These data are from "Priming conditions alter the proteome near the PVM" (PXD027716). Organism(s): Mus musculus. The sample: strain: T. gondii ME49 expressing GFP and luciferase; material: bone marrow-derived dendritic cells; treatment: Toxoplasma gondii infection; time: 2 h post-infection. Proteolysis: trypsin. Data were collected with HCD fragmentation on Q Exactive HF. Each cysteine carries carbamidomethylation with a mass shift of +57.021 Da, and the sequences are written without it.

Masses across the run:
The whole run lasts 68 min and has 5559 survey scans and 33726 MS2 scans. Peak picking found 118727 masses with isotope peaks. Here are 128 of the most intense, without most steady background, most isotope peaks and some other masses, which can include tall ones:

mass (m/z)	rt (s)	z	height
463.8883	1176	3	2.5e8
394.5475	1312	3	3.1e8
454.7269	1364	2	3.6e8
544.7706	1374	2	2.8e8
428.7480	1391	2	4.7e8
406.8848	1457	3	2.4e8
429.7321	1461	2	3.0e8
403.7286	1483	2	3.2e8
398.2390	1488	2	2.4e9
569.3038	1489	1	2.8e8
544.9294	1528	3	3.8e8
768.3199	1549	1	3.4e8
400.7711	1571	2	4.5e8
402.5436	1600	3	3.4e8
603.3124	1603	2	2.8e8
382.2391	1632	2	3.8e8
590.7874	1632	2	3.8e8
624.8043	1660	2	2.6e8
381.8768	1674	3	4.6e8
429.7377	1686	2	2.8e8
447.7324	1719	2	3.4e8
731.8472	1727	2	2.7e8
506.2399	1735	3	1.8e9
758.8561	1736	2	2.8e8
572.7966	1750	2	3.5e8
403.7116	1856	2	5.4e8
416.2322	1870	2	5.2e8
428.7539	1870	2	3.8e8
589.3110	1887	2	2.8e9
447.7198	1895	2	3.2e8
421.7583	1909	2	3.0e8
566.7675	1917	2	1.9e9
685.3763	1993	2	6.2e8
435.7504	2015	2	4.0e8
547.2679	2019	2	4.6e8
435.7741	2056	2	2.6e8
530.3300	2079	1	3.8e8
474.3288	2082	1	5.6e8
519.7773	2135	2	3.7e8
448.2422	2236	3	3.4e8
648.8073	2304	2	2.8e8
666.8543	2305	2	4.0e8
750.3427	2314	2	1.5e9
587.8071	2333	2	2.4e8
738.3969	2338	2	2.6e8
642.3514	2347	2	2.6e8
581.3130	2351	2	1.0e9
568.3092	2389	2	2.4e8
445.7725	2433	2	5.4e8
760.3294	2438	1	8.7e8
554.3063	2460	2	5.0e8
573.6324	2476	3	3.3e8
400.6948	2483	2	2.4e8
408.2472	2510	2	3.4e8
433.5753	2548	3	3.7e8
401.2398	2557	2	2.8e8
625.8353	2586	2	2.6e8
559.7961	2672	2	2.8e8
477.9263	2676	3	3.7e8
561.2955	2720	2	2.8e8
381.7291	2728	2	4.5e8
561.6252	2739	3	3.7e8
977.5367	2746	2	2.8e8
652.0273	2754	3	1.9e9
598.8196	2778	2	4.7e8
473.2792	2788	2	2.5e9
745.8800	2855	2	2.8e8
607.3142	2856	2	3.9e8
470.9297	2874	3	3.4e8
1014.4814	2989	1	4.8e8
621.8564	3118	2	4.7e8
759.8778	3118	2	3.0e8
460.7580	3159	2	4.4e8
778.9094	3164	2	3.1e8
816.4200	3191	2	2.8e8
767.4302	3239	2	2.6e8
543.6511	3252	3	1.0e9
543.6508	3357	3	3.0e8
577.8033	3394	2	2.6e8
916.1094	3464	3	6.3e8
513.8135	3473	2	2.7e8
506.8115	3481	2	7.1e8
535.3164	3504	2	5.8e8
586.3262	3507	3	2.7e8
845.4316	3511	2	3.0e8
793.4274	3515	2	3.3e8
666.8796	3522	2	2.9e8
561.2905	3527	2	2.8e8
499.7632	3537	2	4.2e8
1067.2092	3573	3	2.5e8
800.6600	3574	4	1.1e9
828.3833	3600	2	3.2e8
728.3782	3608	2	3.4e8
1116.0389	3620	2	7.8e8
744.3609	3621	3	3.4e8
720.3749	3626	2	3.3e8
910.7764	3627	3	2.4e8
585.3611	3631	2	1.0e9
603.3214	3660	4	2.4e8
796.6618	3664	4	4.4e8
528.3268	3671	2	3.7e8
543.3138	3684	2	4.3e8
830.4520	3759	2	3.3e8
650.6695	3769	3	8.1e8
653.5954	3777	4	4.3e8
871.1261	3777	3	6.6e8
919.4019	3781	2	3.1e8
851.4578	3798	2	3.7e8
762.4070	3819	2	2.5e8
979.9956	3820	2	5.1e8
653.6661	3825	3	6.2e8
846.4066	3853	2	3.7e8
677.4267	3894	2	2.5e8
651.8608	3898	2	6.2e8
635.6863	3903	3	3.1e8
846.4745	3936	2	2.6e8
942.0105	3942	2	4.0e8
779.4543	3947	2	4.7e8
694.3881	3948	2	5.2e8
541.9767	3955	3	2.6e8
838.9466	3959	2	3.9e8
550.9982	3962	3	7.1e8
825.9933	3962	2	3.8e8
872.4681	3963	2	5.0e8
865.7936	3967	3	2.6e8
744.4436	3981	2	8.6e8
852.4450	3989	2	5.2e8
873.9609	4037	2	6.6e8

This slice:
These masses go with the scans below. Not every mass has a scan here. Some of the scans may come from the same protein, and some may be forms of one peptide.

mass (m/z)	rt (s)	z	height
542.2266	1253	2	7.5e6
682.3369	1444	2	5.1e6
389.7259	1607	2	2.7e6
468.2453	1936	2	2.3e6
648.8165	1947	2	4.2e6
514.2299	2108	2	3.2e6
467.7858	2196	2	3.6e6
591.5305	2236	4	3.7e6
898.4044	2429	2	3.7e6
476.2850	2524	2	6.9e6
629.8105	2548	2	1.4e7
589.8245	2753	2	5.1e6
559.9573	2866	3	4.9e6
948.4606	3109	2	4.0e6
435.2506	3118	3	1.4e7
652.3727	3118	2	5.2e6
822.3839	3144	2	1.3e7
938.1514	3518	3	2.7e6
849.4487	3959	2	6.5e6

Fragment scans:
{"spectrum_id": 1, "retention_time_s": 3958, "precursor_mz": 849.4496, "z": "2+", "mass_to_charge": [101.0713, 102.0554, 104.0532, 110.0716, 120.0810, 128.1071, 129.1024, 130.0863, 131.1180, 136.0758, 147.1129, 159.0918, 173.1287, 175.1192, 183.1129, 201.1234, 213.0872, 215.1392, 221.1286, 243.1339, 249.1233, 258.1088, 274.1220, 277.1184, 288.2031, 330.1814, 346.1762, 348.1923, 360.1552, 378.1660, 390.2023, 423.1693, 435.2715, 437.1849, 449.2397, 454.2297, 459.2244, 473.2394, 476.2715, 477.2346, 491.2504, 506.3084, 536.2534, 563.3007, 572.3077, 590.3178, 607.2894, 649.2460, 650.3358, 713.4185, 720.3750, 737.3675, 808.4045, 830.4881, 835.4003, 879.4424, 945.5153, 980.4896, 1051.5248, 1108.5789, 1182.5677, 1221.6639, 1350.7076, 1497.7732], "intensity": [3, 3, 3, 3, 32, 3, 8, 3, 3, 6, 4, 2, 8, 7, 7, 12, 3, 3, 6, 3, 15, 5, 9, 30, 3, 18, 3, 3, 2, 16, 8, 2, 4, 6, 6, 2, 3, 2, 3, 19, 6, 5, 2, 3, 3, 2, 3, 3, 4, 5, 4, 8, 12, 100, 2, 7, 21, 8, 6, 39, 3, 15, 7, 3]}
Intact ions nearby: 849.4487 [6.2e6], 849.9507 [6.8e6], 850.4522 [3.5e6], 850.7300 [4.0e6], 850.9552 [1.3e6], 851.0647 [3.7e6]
Leading candidate: VTFEIYDPNLAFLR
Probability correct: 99%
Fragment ions: y1 (175.1192), y2 (288.2031), y3 (435.2715), y4 (506.3084), y7 (830.4881), y8 (945.5153), y9 (1108.5789), y10 (1221.6639), y11 (1350.7076), y12 (1497.7732), b2 (201.1234), b3 (348.1923), b4 (477.2346), b5 (590.3178), b2-H2O (183.1129), b3-H2O (330.1814), b4-H2O (459.2244), b5-H2O (572.3077), a2 (173.1287), a4 (449.2397), internal DP (213.0872), internal EI-CO (215.1392), internal TF-CO (221.1286), internal EI (243.1339), internal TF (249.1233), internal FE (277.1184), internal TFE-H2O (360.1552), internal TFE (378.1660), internal FEI (390.2023), internal TFEI (491.2504), E immonium (102.0554), F immonium (120.0810), Y immonium (136.0758)

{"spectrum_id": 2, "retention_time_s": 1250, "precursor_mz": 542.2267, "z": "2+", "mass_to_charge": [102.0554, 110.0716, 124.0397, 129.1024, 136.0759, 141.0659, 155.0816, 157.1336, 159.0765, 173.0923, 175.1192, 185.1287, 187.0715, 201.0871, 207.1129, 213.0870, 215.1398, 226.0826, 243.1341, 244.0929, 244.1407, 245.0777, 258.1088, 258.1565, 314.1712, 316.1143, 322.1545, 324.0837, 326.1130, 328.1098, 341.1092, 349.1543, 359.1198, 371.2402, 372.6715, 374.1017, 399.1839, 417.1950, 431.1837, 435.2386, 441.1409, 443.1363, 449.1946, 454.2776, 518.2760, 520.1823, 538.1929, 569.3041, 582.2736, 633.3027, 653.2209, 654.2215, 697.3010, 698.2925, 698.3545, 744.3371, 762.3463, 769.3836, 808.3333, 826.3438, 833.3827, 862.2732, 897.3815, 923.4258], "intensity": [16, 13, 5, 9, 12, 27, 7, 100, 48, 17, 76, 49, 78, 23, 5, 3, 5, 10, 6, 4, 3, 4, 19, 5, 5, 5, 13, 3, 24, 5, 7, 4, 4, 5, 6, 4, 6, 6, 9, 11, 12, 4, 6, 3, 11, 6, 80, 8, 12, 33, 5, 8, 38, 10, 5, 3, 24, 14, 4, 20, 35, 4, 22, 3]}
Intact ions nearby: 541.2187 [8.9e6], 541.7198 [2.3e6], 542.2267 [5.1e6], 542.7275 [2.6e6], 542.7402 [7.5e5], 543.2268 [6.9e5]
Leading candidate: GEAEDM(ox)LM(ox)R
Probability correct: 99%
Fragment ions: y1 (175.1192), y2 (322.1545), y3 (435.2386), y4 (582.2736), y5 (697.3010), y5(2+) (349.1543), y6 (826.3438), y7 (897.3815), y7(2+) (449.1946), b2 (187.0715), b3 (258.1088), y2-CH4SO (258.1565), y3-CH4SO (371.2402), y4-CH4SO (518.2760), y5-CH4SO (633.3027), y6-CH4SO (762.3463), y6-H2O (808.3333), y7-CH4SO (833.3827), y7-CH4SO(2+) (417.1950), a2 (159.0765), internal AED (316.1143), E immonium (102.0554)

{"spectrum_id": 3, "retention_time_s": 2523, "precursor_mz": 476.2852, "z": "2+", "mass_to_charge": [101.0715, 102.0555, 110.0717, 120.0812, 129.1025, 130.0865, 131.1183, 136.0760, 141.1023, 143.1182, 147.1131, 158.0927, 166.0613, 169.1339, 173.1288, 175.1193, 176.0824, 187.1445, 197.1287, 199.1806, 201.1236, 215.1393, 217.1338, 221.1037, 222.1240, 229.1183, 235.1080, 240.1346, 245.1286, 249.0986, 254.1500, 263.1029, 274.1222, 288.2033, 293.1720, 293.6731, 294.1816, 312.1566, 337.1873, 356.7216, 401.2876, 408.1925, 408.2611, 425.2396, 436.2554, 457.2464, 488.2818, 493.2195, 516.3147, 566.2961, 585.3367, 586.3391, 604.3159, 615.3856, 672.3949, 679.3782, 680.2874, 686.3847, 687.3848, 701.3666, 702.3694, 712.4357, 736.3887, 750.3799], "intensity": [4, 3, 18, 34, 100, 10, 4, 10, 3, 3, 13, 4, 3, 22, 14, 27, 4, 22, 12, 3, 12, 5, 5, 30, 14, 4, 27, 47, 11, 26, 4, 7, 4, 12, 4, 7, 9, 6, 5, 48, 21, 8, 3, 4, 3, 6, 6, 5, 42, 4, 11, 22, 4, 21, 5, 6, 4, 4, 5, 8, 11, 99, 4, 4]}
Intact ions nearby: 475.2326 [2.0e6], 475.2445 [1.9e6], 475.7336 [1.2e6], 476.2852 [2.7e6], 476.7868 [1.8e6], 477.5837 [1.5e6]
Leading candidate: (pyro)-QKPVDLLR
Probability correct: 99%
Fragment ions: y1 (175.1193), y2 (288.2033), y3 (401.2876), y4 (516.3147), y5 (615.3856), y6 (712.4357), y6(2+) (356.7216), b2 (240.1346), b3 (337.1873), b4 (436.2554), y1-NH3 (158.0927), b2-H2O (222.1240), a4 (408.2611), internal PVD (312.1566), internal PVDL (425.2396), Q immonium (101.0715)

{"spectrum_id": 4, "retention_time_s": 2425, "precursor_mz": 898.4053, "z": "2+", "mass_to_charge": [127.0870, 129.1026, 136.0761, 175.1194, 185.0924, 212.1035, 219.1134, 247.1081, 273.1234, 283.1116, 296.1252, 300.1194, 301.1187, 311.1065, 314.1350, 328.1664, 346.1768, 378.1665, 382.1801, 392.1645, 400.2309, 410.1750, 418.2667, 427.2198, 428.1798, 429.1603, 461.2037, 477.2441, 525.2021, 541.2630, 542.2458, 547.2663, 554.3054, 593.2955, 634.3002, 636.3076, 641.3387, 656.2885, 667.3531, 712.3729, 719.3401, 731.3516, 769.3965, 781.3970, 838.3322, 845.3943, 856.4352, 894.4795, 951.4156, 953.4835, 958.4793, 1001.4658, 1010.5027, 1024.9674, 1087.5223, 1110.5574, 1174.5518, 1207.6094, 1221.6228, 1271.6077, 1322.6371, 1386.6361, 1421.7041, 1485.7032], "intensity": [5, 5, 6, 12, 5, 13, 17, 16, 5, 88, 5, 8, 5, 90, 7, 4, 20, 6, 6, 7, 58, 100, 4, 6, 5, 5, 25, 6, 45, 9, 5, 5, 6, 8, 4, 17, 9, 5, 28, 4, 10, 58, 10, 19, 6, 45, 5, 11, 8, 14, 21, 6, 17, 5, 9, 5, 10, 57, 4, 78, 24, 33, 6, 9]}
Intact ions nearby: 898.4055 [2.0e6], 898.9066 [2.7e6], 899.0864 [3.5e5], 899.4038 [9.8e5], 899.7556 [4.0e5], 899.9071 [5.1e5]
Leading candidate: M(ox)YVDPSEINPSM(ox)PQR
Probability correct: 99%
Fragment ions: y1 (175.1194), y3 (400.2309), y4 (547.2663), y5 (634.3002), y6 (731.3516), y7 (845.3943), y8 (958.4793), y9 (1087.5223), y10 (1174.5518), y11 (1271.6077), y11(2+) (636.3076), y12 (1386.6361), y13 (1485.7032), b2 (311.1065), b3 (410.1750), b4 (525.2021), b7 (838.3322), b8 (951.4156), y6-CH4SO (667.3531), y7-CH4SO (781.3970), y8-CH4SO (894.4795), y10-CH4SO (1110.5574), y11-CH4SO (1207.6094), y12-CH4SO (1322.6371), y13-CH4SO (1421.7041), b2-CH4SO (247.1081), b3-CH4SO (346.1768), b3-H2O (392.1645), b4-CH4SO (461.2037), b9-CH4SO (1001.4658), a2 (283.1116), a3 (382.1801), internal PS (185.0924), internal NP (212.1035), internal PSE-H2O (296.1252), internal DPS (300.1194), internal PSE (314.1350), internal YVD (378.1665), internal PSEI (427.2198), internal DPSE (429.1603), internal PSEIN (541.2630), Y immonium (136.0761)

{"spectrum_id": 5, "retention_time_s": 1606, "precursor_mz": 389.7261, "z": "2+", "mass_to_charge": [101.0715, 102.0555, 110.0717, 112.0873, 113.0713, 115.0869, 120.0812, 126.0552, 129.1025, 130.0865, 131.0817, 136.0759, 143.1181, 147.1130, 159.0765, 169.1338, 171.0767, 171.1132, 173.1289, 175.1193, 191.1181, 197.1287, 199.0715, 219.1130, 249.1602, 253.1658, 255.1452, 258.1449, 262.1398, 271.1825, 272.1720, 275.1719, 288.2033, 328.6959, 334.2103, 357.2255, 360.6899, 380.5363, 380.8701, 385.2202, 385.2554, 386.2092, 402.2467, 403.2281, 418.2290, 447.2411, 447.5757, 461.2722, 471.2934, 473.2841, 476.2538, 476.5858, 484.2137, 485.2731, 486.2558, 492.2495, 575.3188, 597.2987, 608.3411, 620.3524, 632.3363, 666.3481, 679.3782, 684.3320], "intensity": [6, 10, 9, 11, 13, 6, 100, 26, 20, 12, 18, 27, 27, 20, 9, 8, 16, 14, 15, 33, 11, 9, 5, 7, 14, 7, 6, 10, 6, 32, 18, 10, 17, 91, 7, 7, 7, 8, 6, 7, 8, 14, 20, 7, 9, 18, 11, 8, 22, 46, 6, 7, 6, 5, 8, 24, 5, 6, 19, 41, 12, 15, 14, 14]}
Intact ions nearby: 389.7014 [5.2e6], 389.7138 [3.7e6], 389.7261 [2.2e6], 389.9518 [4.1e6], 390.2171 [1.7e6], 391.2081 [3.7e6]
Leading candidate: VAFSVQK
Probability correct: 98%
Fragment ions: y1 (147.1130), y2 (275.1719), y4 (461.2722), y5 (608.3411), y6 (679.3782), b2 (171.1132), b6 (632.3363), y1-H2O (129.1025), y1-NH3 (130.0865), y2-NH3 (258.1449), a2 (143.1181), Q immonium (101.0715), F immonium (120.0812)

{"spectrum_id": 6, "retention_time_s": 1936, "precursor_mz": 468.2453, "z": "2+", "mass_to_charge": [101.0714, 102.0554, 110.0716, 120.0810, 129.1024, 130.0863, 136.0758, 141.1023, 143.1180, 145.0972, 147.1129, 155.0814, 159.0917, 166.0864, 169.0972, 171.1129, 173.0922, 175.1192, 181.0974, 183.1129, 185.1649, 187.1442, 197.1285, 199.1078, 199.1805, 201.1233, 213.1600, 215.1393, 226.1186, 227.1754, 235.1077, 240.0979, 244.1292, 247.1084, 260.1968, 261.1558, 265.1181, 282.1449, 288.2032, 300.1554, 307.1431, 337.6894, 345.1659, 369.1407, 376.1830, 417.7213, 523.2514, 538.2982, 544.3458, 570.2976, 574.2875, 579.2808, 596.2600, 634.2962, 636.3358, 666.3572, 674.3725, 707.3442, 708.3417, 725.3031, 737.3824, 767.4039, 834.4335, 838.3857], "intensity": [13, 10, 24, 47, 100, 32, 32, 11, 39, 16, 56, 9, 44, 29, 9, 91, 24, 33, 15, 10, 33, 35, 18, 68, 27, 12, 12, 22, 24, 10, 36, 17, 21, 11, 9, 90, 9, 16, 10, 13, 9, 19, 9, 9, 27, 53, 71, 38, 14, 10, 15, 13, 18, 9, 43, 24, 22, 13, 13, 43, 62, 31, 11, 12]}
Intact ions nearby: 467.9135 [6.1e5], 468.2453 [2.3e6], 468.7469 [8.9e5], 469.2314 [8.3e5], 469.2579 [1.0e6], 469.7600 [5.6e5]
Leading candidate: TPTIDNFK
Probability correct: 70%
Fragment ions: y1 (147.1129), y4 (523.2514), y5 (636.3358), y6 (737.3824), y7 (834.4335), y7(2+) (417.7213), b2 (199.1078), b3 (300.1554), y1-H2O (129.1024), y1-NH3 (130.0863), b2-H2O (181.0974), b3-H2O (282.1449), a2 (171.1129), F immonium (120.0810)

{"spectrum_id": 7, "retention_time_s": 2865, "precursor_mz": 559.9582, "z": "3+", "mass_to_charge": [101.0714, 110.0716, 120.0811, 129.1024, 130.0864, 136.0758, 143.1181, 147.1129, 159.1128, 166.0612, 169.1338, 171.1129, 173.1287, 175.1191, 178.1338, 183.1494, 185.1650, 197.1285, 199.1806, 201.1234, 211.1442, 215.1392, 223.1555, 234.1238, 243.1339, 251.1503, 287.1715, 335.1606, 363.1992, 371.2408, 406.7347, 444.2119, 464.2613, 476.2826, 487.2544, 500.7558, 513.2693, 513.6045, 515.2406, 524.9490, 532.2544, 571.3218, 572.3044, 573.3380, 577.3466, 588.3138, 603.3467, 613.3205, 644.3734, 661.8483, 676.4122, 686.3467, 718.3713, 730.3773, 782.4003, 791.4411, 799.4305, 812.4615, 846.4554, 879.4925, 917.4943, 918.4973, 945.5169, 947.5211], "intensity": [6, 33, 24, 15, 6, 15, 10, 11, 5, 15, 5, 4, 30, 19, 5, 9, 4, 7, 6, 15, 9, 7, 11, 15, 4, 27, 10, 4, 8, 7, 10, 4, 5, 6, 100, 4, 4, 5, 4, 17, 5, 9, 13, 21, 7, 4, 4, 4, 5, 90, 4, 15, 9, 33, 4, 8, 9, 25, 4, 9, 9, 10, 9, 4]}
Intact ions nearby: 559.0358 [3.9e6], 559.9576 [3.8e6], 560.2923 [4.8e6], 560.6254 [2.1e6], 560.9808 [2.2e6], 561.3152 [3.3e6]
Leading candidate: none found

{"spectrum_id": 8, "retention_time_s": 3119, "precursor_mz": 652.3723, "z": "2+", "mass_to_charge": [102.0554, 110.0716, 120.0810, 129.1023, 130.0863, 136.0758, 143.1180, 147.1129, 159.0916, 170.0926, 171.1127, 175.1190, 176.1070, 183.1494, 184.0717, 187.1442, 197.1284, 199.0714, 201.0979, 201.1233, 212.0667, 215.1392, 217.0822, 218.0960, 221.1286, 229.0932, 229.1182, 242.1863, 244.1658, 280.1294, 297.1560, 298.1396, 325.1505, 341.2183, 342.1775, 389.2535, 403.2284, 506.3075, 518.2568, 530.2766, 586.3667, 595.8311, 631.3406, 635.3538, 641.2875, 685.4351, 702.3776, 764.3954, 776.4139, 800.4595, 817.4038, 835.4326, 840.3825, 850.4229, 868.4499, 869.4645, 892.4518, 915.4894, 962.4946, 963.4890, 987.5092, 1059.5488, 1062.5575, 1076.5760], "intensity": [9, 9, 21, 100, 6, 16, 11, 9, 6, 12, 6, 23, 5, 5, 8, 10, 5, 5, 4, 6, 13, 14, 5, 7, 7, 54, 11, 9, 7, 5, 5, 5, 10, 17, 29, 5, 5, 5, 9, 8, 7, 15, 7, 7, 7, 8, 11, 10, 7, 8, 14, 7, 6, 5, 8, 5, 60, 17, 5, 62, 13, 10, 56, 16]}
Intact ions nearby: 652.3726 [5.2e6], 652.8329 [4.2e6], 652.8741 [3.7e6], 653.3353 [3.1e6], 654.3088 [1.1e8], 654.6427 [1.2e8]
Leading candidate: IKFDDVVQAIR
Probability correct: 99%
Fragment ions: y1 (175.1190), y5 (586.3667), y6 (685.4351), y7 (800.4595), y8 (915.4894), y9 (1062.5575), y10(2+) (595.8311), b2 (242.1863), b3 (389.2535), F immonium (120.0810)
Further peaks fit a co-eluting peptide: NNLAGAEELFAR (2+), giving b2 (229.0932), b3 (342.1775), y4 (506.3075), y5 (635.3538), y6 (764.3954), y7 (835.4326), y8 (892.4518), y9 (963.4890), y10 (1076.5760)

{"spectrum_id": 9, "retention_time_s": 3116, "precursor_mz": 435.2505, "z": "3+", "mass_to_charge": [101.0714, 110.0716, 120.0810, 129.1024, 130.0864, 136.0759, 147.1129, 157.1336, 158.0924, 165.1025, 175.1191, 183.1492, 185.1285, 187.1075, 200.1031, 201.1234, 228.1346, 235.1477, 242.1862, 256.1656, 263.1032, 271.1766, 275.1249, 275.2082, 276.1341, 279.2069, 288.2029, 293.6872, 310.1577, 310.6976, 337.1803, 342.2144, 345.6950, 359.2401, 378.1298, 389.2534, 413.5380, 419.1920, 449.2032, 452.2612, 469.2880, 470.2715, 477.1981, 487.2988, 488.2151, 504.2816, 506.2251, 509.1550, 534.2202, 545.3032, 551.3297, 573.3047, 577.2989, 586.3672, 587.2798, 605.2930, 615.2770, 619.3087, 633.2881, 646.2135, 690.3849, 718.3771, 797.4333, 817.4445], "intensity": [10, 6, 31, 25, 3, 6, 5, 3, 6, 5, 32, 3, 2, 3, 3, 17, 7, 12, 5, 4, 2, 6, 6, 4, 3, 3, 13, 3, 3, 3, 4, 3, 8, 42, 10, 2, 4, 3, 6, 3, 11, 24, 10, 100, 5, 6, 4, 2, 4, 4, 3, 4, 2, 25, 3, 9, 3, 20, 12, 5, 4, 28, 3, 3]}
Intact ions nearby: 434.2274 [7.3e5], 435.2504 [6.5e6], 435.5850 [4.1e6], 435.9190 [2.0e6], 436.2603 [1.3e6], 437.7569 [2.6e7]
Same neutral mass as scan 8, in a different charge state and at about the same time. Recurring here: that scan's b2, b3, y1 and y5.
Leading candidate: IKFDDVVQAIR
Probability correct: 98%
Fragment ions: y1 (175.1191), y2 (288.2029), y3 (359.2401), y4 (487.2988), y5 (586.3672), y5(2+) (293.6872), b2 (242.1862), b3 (389.2534), b4 (504.2816), b5 (619.3087), b5(2+) (310.1577), b6 (718.3771), b7 (817.4445), y1-NH3 (158.0924), y2-NH3 (271.1766), y3-NH3 (342.2144), y4-H2O (469.2880), y4-NH3 (470.2715), a6 (690.3849), internal AI-CO (157.1336), internal AI (185.1285), internal QA (200.1031), internal VQ (228.1346), internal FD (263.1032), internal FDD (378.1298), internal FDDV (477.1981), internal KFDD (506.2251), Q immonium (101.0714), F immonium (120.0810)

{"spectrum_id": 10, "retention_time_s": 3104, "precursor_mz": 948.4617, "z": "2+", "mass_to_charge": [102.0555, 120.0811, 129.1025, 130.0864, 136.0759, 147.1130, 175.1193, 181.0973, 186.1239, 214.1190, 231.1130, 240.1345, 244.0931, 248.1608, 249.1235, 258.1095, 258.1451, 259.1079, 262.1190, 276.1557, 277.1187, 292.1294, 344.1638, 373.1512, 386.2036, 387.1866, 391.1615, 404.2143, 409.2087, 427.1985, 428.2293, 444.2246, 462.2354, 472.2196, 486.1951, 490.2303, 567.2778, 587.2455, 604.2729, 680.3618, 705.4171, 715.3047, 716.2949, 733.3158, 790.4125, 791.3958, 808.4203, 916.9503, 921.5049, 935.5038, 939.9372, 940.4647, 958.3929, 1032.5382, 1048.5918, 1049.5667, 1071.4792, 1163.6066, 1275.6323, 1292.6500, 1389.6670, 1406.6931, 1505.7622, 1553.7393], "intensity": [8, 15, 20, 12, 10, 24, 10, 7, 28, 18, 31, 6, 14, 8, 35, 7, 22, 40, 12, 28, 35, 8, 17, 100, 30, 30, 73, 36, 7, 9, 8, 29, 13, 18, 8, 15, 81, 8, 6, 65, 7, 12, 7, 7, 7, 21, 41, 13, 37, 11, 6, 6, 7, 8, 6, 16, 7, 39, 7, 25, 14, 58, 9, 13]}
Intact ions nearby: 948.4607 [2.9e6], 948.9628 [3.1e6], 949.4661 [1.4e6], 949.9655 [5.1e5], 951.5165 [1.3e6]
Leading candidate: EFNVNENQLQLYQEK
Probability correct: 99%
Fragment ions: y1 (147.1130), y2 (276.1557), y3 (404.2143), y4 (567.2778), y5 (680.3618), y6 (808.4203), y7 (921.5049), y8 (1049.5667), y9 (1163.6066), y10 (1292.6500), y11 (1406.6931), y12 (1505.7622), b2 (277.1187), b3 (391.1615), b4 (490.2303), b5 (604.2729), b6 (733.3158), y1-H2O (129.1025), y1-NH3 (130.0864), y2-H2O (258.1451), y3-H2O (386.2036), y3-NH3 (387.1866), y6-H2O (790.4125), y6-NH3 (791.3958), y8-NH3 (1032.5382), y10-NH3 (1275.6323), y11-NH3 (1389.6670), b2-H2O (259.1079), b3-H2O (373.1512), b4-H2O (472.2196), b5-NH3 (587.2455), b6-H2O (715.3047), b6-NH3 (716.2949), b8-NH3 (958.3929), b9-NH3 (1071.4792), a1 (102.0555), a2 (249.1235), a4 (462.2354), internal NV-CO (186.1239), internal NV (214.1190), internal NE (244.0931), internal QE (258.1095), internal FN (262.1190), internal YQ (292.1294), internal NENQ (486.1951), F immonium (120.0811), Y immonium (136.0759)

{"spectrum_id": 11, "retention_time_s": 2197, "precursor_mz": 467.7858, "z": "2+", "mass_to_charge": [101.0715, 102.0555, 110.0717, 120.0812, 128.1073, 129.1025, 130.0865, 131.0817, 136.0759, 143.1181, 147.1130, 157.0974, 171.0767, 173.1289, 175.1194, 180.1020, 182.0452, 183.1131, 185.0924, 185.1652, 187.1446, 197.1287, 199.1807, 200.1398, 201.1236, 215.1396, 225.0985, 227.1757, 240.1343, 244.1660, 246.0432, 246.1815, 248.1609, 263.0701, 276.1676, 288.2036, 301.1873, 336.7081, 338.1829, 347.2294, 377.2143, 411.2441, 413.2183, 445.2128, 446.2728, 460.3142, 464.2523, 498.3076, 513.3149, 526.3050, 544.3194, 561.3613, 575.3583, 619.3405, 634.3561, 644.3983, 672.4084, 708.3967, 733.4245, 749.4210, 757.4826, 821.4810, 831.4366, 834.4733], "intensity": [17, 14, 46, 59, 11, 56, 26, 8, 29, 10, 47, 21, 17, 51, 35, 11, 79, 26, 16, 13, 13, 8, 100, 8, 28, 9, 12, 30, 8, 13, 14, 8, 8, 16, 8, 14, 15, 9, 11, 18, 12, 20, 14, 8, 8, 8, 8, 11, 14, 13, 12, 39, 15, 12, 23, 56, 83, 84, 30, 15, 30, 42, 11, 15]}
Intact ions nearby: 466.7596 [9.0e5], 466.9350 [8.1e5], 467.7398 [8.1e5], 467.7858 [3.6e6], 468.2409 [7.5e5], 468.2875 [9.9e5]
Leading candidate: ILM(ox)TLTVK
Probability correct: 99%
Fragment ions: y1 (147.1130), y2 (246.1815), y3 (347.2294), y4 (460.3142), y5 (561.3613), y6 (708.3967), y7 (821.4810), y7(2+) (411.2441), b2 (227.1757), y1-H2O (129.1025), y1-NH3 (130.0865), y6-CH4SO (644.3983), y7-CH4SO (757.4826), a2 (199.1807)

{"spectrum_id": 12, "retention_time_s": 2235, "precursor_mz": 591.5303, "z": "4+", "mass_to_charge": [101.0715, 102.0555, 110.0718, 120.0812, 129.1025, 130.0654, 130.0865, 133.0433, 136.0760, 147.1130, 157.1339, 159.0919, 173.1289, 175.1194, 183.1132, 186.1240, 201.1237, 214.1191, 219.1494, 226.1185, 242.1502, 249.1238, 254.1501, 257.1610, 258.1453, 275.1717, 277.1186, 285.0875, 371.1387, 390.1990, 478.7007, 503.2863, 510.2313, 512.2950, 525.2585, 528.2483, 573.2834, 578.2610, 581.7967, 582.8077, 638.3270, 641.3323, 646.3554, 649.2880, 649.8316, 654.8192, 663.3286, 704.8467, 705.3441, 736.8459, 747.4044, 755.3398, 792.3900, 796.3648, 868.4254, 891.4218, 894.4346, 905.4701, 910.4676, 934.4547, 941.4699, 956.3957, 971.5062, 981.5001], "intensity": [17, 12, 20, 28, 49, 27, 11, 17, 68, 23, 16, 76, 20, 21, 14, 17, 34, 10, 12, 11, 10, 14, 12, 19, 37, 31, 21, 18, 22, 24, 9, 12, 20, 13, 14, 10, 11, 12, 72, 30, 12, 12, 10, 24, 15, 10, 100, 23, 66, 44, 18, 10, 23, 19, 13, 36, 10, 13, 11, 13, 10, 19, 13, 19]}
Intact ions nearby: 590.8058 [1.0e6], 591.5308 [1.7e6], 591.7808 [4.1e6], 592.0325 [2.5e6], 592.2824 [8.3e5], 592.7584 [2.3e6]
Leading candidate: KDEHKPQGELYM(ox)WDSIDQK
Probability correct: 99%
Fragment ions: y1 (147.1130), y2 (275.1717), y3 (390.1990), y4 (503.2863), y6 (705.3441), y7 (891.4218), b4 (510.2313), b5 (638.3270), b9(2+) (525.2585), b10(2+) (581.7967), b11(2+) (663.3286), b12(2+) (736.8459), y1-H2O (129.1025), y1-NH3 (130.0865), y2-H2O (257.1610), y2-NH3 (258.1453), y5-NH3 (573.2834), y10-NH3(2+) (649.2880), b2-H2O (226.1185), b11-NH3(2+) (654.8192), internal SI-CO (173.1289), internal SI-H2O (183.1132), internal SI (201.1237), Q immonium (101.0715), E immonium (102.0555), H immonium (110.0718), Y immonium (136.0760), W immonium (159.0919)

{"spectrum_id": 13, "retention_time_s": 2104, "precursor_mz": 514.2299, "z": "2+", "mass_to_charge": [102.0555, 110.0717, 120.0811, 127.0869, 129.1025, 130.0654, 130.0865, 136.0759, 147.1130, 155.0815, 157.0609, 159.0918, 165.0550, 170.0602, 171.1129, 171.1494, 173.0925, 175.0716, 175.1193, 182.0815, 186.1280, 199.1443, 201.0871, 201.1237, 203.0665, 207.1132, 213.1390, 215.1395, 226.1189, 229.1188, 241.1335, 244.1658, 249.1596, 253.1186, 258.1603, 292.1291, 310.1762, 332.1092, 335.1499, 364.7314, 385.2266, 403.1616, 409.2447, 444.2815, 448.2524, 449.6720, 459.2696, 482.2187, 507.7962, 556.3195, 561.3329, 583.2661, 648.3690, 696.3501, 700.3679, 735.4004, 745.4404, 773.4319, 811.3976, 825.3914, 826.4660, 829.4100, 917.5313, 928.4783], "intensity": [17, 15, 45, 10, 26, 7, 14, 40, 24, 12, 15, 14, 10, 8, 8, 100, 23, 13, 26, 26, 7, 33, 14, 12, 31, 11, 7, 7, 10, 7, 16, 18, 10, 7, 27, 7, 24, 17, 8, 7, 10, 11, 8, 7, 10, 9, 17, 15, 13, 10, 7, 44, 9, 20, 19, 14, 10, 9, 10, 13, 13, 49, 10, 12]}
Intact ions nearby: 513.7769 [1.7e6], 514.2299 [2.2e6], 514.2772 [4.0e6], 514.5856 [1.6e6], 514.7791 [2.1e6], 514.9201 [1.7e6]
Leading candidate: SDELTFCR
Probability correct: 99%
Fragment ions: y1 (175.1193), y2 (335.1499), y3 (482.2187), y4 (583.2661), y5 (696.3501), y6 (825.3914), b2 (203.0665), b3 (332.1092), a2 (175.0716), E immonium (102.0555), F immonium (120.0811)
Further peaks fit a co-eluting peptide: VVEGSFVYK (2+), giving y1 (147.1130), b2 (199.1443), y2 (310.1762), y3 (409.2447), y6 (700.3679), y7 (829.4100), y8 (928.4783)

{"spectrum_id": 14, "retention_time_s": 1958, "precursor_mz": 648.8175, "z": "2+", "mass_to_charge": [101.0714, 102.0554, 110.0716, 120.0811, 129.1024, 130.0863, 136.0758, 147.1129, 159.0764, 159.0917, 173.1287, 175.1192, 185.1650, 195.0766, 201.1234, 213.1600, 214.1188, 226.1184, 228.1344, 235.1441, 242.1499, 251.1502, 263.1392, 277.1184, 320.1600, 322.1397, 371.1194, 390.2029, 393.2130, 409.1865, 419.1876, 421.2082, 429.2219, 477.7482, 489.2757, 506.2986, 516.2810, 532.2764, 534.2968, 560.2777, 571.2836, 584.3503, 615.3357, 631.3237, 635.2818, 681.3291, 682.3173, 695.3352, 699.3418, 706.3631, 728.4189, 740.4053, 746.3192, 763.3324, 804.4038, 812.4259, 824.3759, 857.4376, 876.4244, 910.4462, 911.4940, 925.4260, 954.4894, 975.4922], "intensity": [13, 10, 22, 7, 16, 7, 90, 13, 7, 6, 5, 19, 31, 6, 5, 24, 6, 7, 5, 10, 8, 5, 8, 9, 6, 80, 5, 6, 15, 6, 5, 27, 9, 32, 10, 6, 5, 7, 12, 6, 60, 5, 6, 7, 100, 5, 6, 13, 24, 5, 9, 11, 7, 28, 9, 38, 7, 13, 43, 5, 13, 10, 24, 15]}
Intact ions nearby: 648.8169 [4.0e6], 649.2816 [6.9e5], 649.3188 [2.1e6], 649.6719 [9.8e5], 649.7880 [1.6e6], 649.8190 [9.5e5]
Leading candidate: TGYVLQPESM(ox)R
Probability correct: 99%
Fragment ions: y1 (175.1192), y3 (409.1865), y5 (635.2818), y7 (876.4244), b2 (159.0764), b3 (322.1397), b4 (421.2082), b5 (534.2968), y5-CH4SO (571.2836), y6-CH4SO (699.3418), y6-NH3 (746.3192), y7-CH4SO (812.4259), y8-CH4SO (911.4940), b5-H2O (516.2810), a4 (393.2130), a5 (506.2986), internal VL-CO (185.1650), internal VL (213.1600), internal QP (226.1184), internal YV-CO (235.1441), internal LQ (242.1499), internal YV (263.1392), internal GYV (320.1600), Q immonium (101.0714), E immonium (102.0554), Y immonium (136.0758)

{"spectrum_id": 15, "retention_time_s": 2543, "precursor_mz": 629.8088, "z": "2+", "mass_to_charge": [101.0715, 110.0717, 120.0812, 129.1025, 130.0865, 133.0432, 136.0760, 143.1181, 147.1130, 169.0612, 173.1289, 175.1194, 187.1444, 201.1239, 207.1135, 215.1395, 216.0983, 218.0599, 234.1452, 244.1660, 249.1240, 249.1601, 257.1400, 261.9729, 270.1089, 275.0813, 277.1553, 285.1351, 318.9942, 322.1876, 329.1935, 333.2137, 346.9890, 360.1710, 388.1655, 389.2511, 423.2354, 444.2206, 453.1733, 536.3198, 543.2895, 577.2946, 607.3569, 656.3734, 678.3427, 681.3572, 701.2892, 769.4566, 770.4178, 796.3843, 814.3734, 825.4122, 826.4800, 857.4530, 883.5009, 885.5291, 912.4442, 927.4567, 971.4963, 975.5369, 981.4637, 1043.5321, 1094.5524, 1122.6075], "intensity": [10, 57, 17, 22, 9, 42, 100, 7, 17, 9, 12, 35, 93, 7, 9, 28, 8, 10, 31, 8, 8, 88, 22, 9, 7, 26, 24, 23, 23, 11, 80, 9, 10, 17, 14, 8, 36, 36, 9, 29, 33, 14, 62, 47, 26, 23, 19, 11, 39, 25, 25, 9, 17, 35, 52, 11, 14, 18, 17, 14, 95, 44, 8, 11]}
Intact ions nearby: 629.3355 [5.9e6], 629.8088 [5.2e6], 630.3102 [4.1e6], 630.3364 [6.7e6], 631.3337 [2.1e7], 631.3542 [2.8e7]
Leading candidate: EGTNSYAITFR
Probability correct: 99%
Fragment ions: y1 (175.1194), y2 (322.1876), y3 (423.2354), y4 (536.3198), y5 (607.3569), y6 (770.4178), y7 (857.4530), y8 (971.4963), b2-H2O (169.0612), b3-H2O (270.1089), F immonium (120.0812), Y immonium (136.0760)

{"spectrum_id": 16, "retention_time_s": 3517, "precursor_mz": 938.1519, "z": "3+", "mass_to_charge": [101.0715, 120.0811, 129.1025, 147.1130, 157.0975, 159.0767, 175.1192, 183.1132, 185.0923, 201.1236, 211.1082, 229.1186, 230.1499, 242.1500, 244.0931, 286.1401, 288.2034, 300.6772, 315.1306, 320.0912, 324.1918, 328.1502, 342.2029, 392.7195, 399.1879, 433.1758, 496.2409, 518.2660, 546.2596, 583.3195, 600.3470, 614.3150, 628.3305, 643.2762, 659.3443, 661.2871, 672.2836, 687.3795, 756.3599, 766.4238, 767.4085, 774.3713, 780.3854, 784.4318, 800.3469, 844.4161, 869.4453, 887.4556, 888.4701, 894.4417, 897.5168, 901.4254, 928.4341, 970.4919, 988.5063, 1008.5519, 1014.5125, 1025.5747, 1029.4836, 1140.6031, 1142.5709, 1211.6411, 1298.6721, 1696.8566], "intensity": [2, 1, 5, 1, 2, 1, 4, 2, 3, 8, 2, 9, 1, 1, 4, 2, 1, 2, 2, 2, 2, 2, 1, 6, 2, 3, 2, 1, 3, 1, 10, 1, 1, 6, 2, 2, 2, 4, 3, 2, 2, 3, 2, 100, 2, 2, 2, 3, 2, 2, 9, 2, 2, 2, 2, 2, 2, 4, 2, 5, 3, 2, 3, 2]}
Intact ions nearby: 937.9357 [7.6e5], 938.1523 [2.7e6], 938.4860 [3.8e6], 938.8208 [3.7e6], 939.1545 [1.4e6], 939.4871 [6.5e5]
Leading candidate: EVLGDM(ox)LLTKPTEASADQLPSPSQLR
Probability correct: 99%
Fragment ions: y1 (175.1192), y2 (288.2034), y5 (600.3470), y5(2+) (300.6772), y6 (687.3795), y7 (784.4318), y7(2+) (392.7195), y8 (897.5168), y9 (1025.5747), y10 (1140.6031), y11 (1211.6411), y12 (1298.6721), y16 (1696.8566), b2 (229.1186), b3 (342.2029), b6 (661.2871), b7 (774.3713), b8 (887.4556), b9 (988.5063), b17(2+) (894.4417), y5-NH3 (583.3195), y7-H2O (766.4238), y7-NH3 (767.4085), y9-NH3 (1008.5519), b2-H2O (211.1082), b3-H2O (324.1918), b5-H2O (496.2409), b6-H2O (643.2762), b7-H2O (756.3599), b8-H2O (869.4453), b9-H2O (970.4919), a2 (201.1236), internal PS-CO (157.0975), internal AS (159.0767), internal PS (185.0923), internal TK (230.1499), internal QL (242.1500), internal DQ (244.0931), internal LGD (286.1401), internal ADQ (315.1306), internal GDM(ox) (320.0912), internal PTE (328.1502), internal PTEA (399.1879), internal LGDM(ox) (433.1758), Q immonium (101.0715)

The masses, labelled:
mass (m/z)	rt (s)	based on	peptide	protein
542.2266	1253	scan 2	GEAEDM(ox)LM(ox)R	Plcg2
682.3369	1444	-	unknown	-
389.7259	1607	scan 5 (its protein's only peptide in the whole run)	VAFSVQK	Bcl2a1 (rests on one peptide)
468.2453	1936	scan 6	TPTIDNFK (uncertain)	-
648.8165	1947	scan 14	TGYVLQPESM(ox)R	Plcg2
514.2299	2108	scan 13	SDELTFCR	Plcg2
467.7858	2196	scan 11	ILM(ox)TLTVK	Plcg2
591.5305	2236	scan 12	KDEHKPQGELYM(ox)WDSIDQK	Plcg2
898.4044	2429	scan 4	M(ox)YVDPSEINPSM(ox)PQR	Plcg2
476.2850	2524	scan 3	(pyro)-QKPVDLLR	Plcg2
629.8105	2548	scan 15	EGTNSYAITFR	Plcg2
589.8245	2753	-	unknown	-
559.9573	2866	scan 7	unknown	-
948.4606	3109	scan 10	EFNVNENQLQLYQEK	Plcg2
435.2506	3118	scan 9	IKFDDVVQAIR	Plcg2
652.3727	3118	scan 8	IKFDDVVQAIR	Plcg2
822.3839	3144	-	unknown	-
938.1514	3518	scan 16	EVLGDM(ox)LLTKPTEASADQLPSPSQLR	Plcg2
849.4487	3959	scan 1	VTFEIYDPNLAFLR	Plcg2

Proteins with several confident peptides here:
- Scans 1, 2, 3, 4, 8, 9, 10, 11, 12, 13, 14, 15 and 16: 12 peptides of 1-phosphatidylinositol 4,5-bisphosphate phosphodiesterase gamma-2 (Plcg2, Q8CIH5). These scans cover residues 380-390, 423-448, 472-490, 654-662, 675-685, 758-772, 785-792, 969-976, 1034-1044, 1059-1066, 1120-1133 and 1234-1248 of its 1265 residues.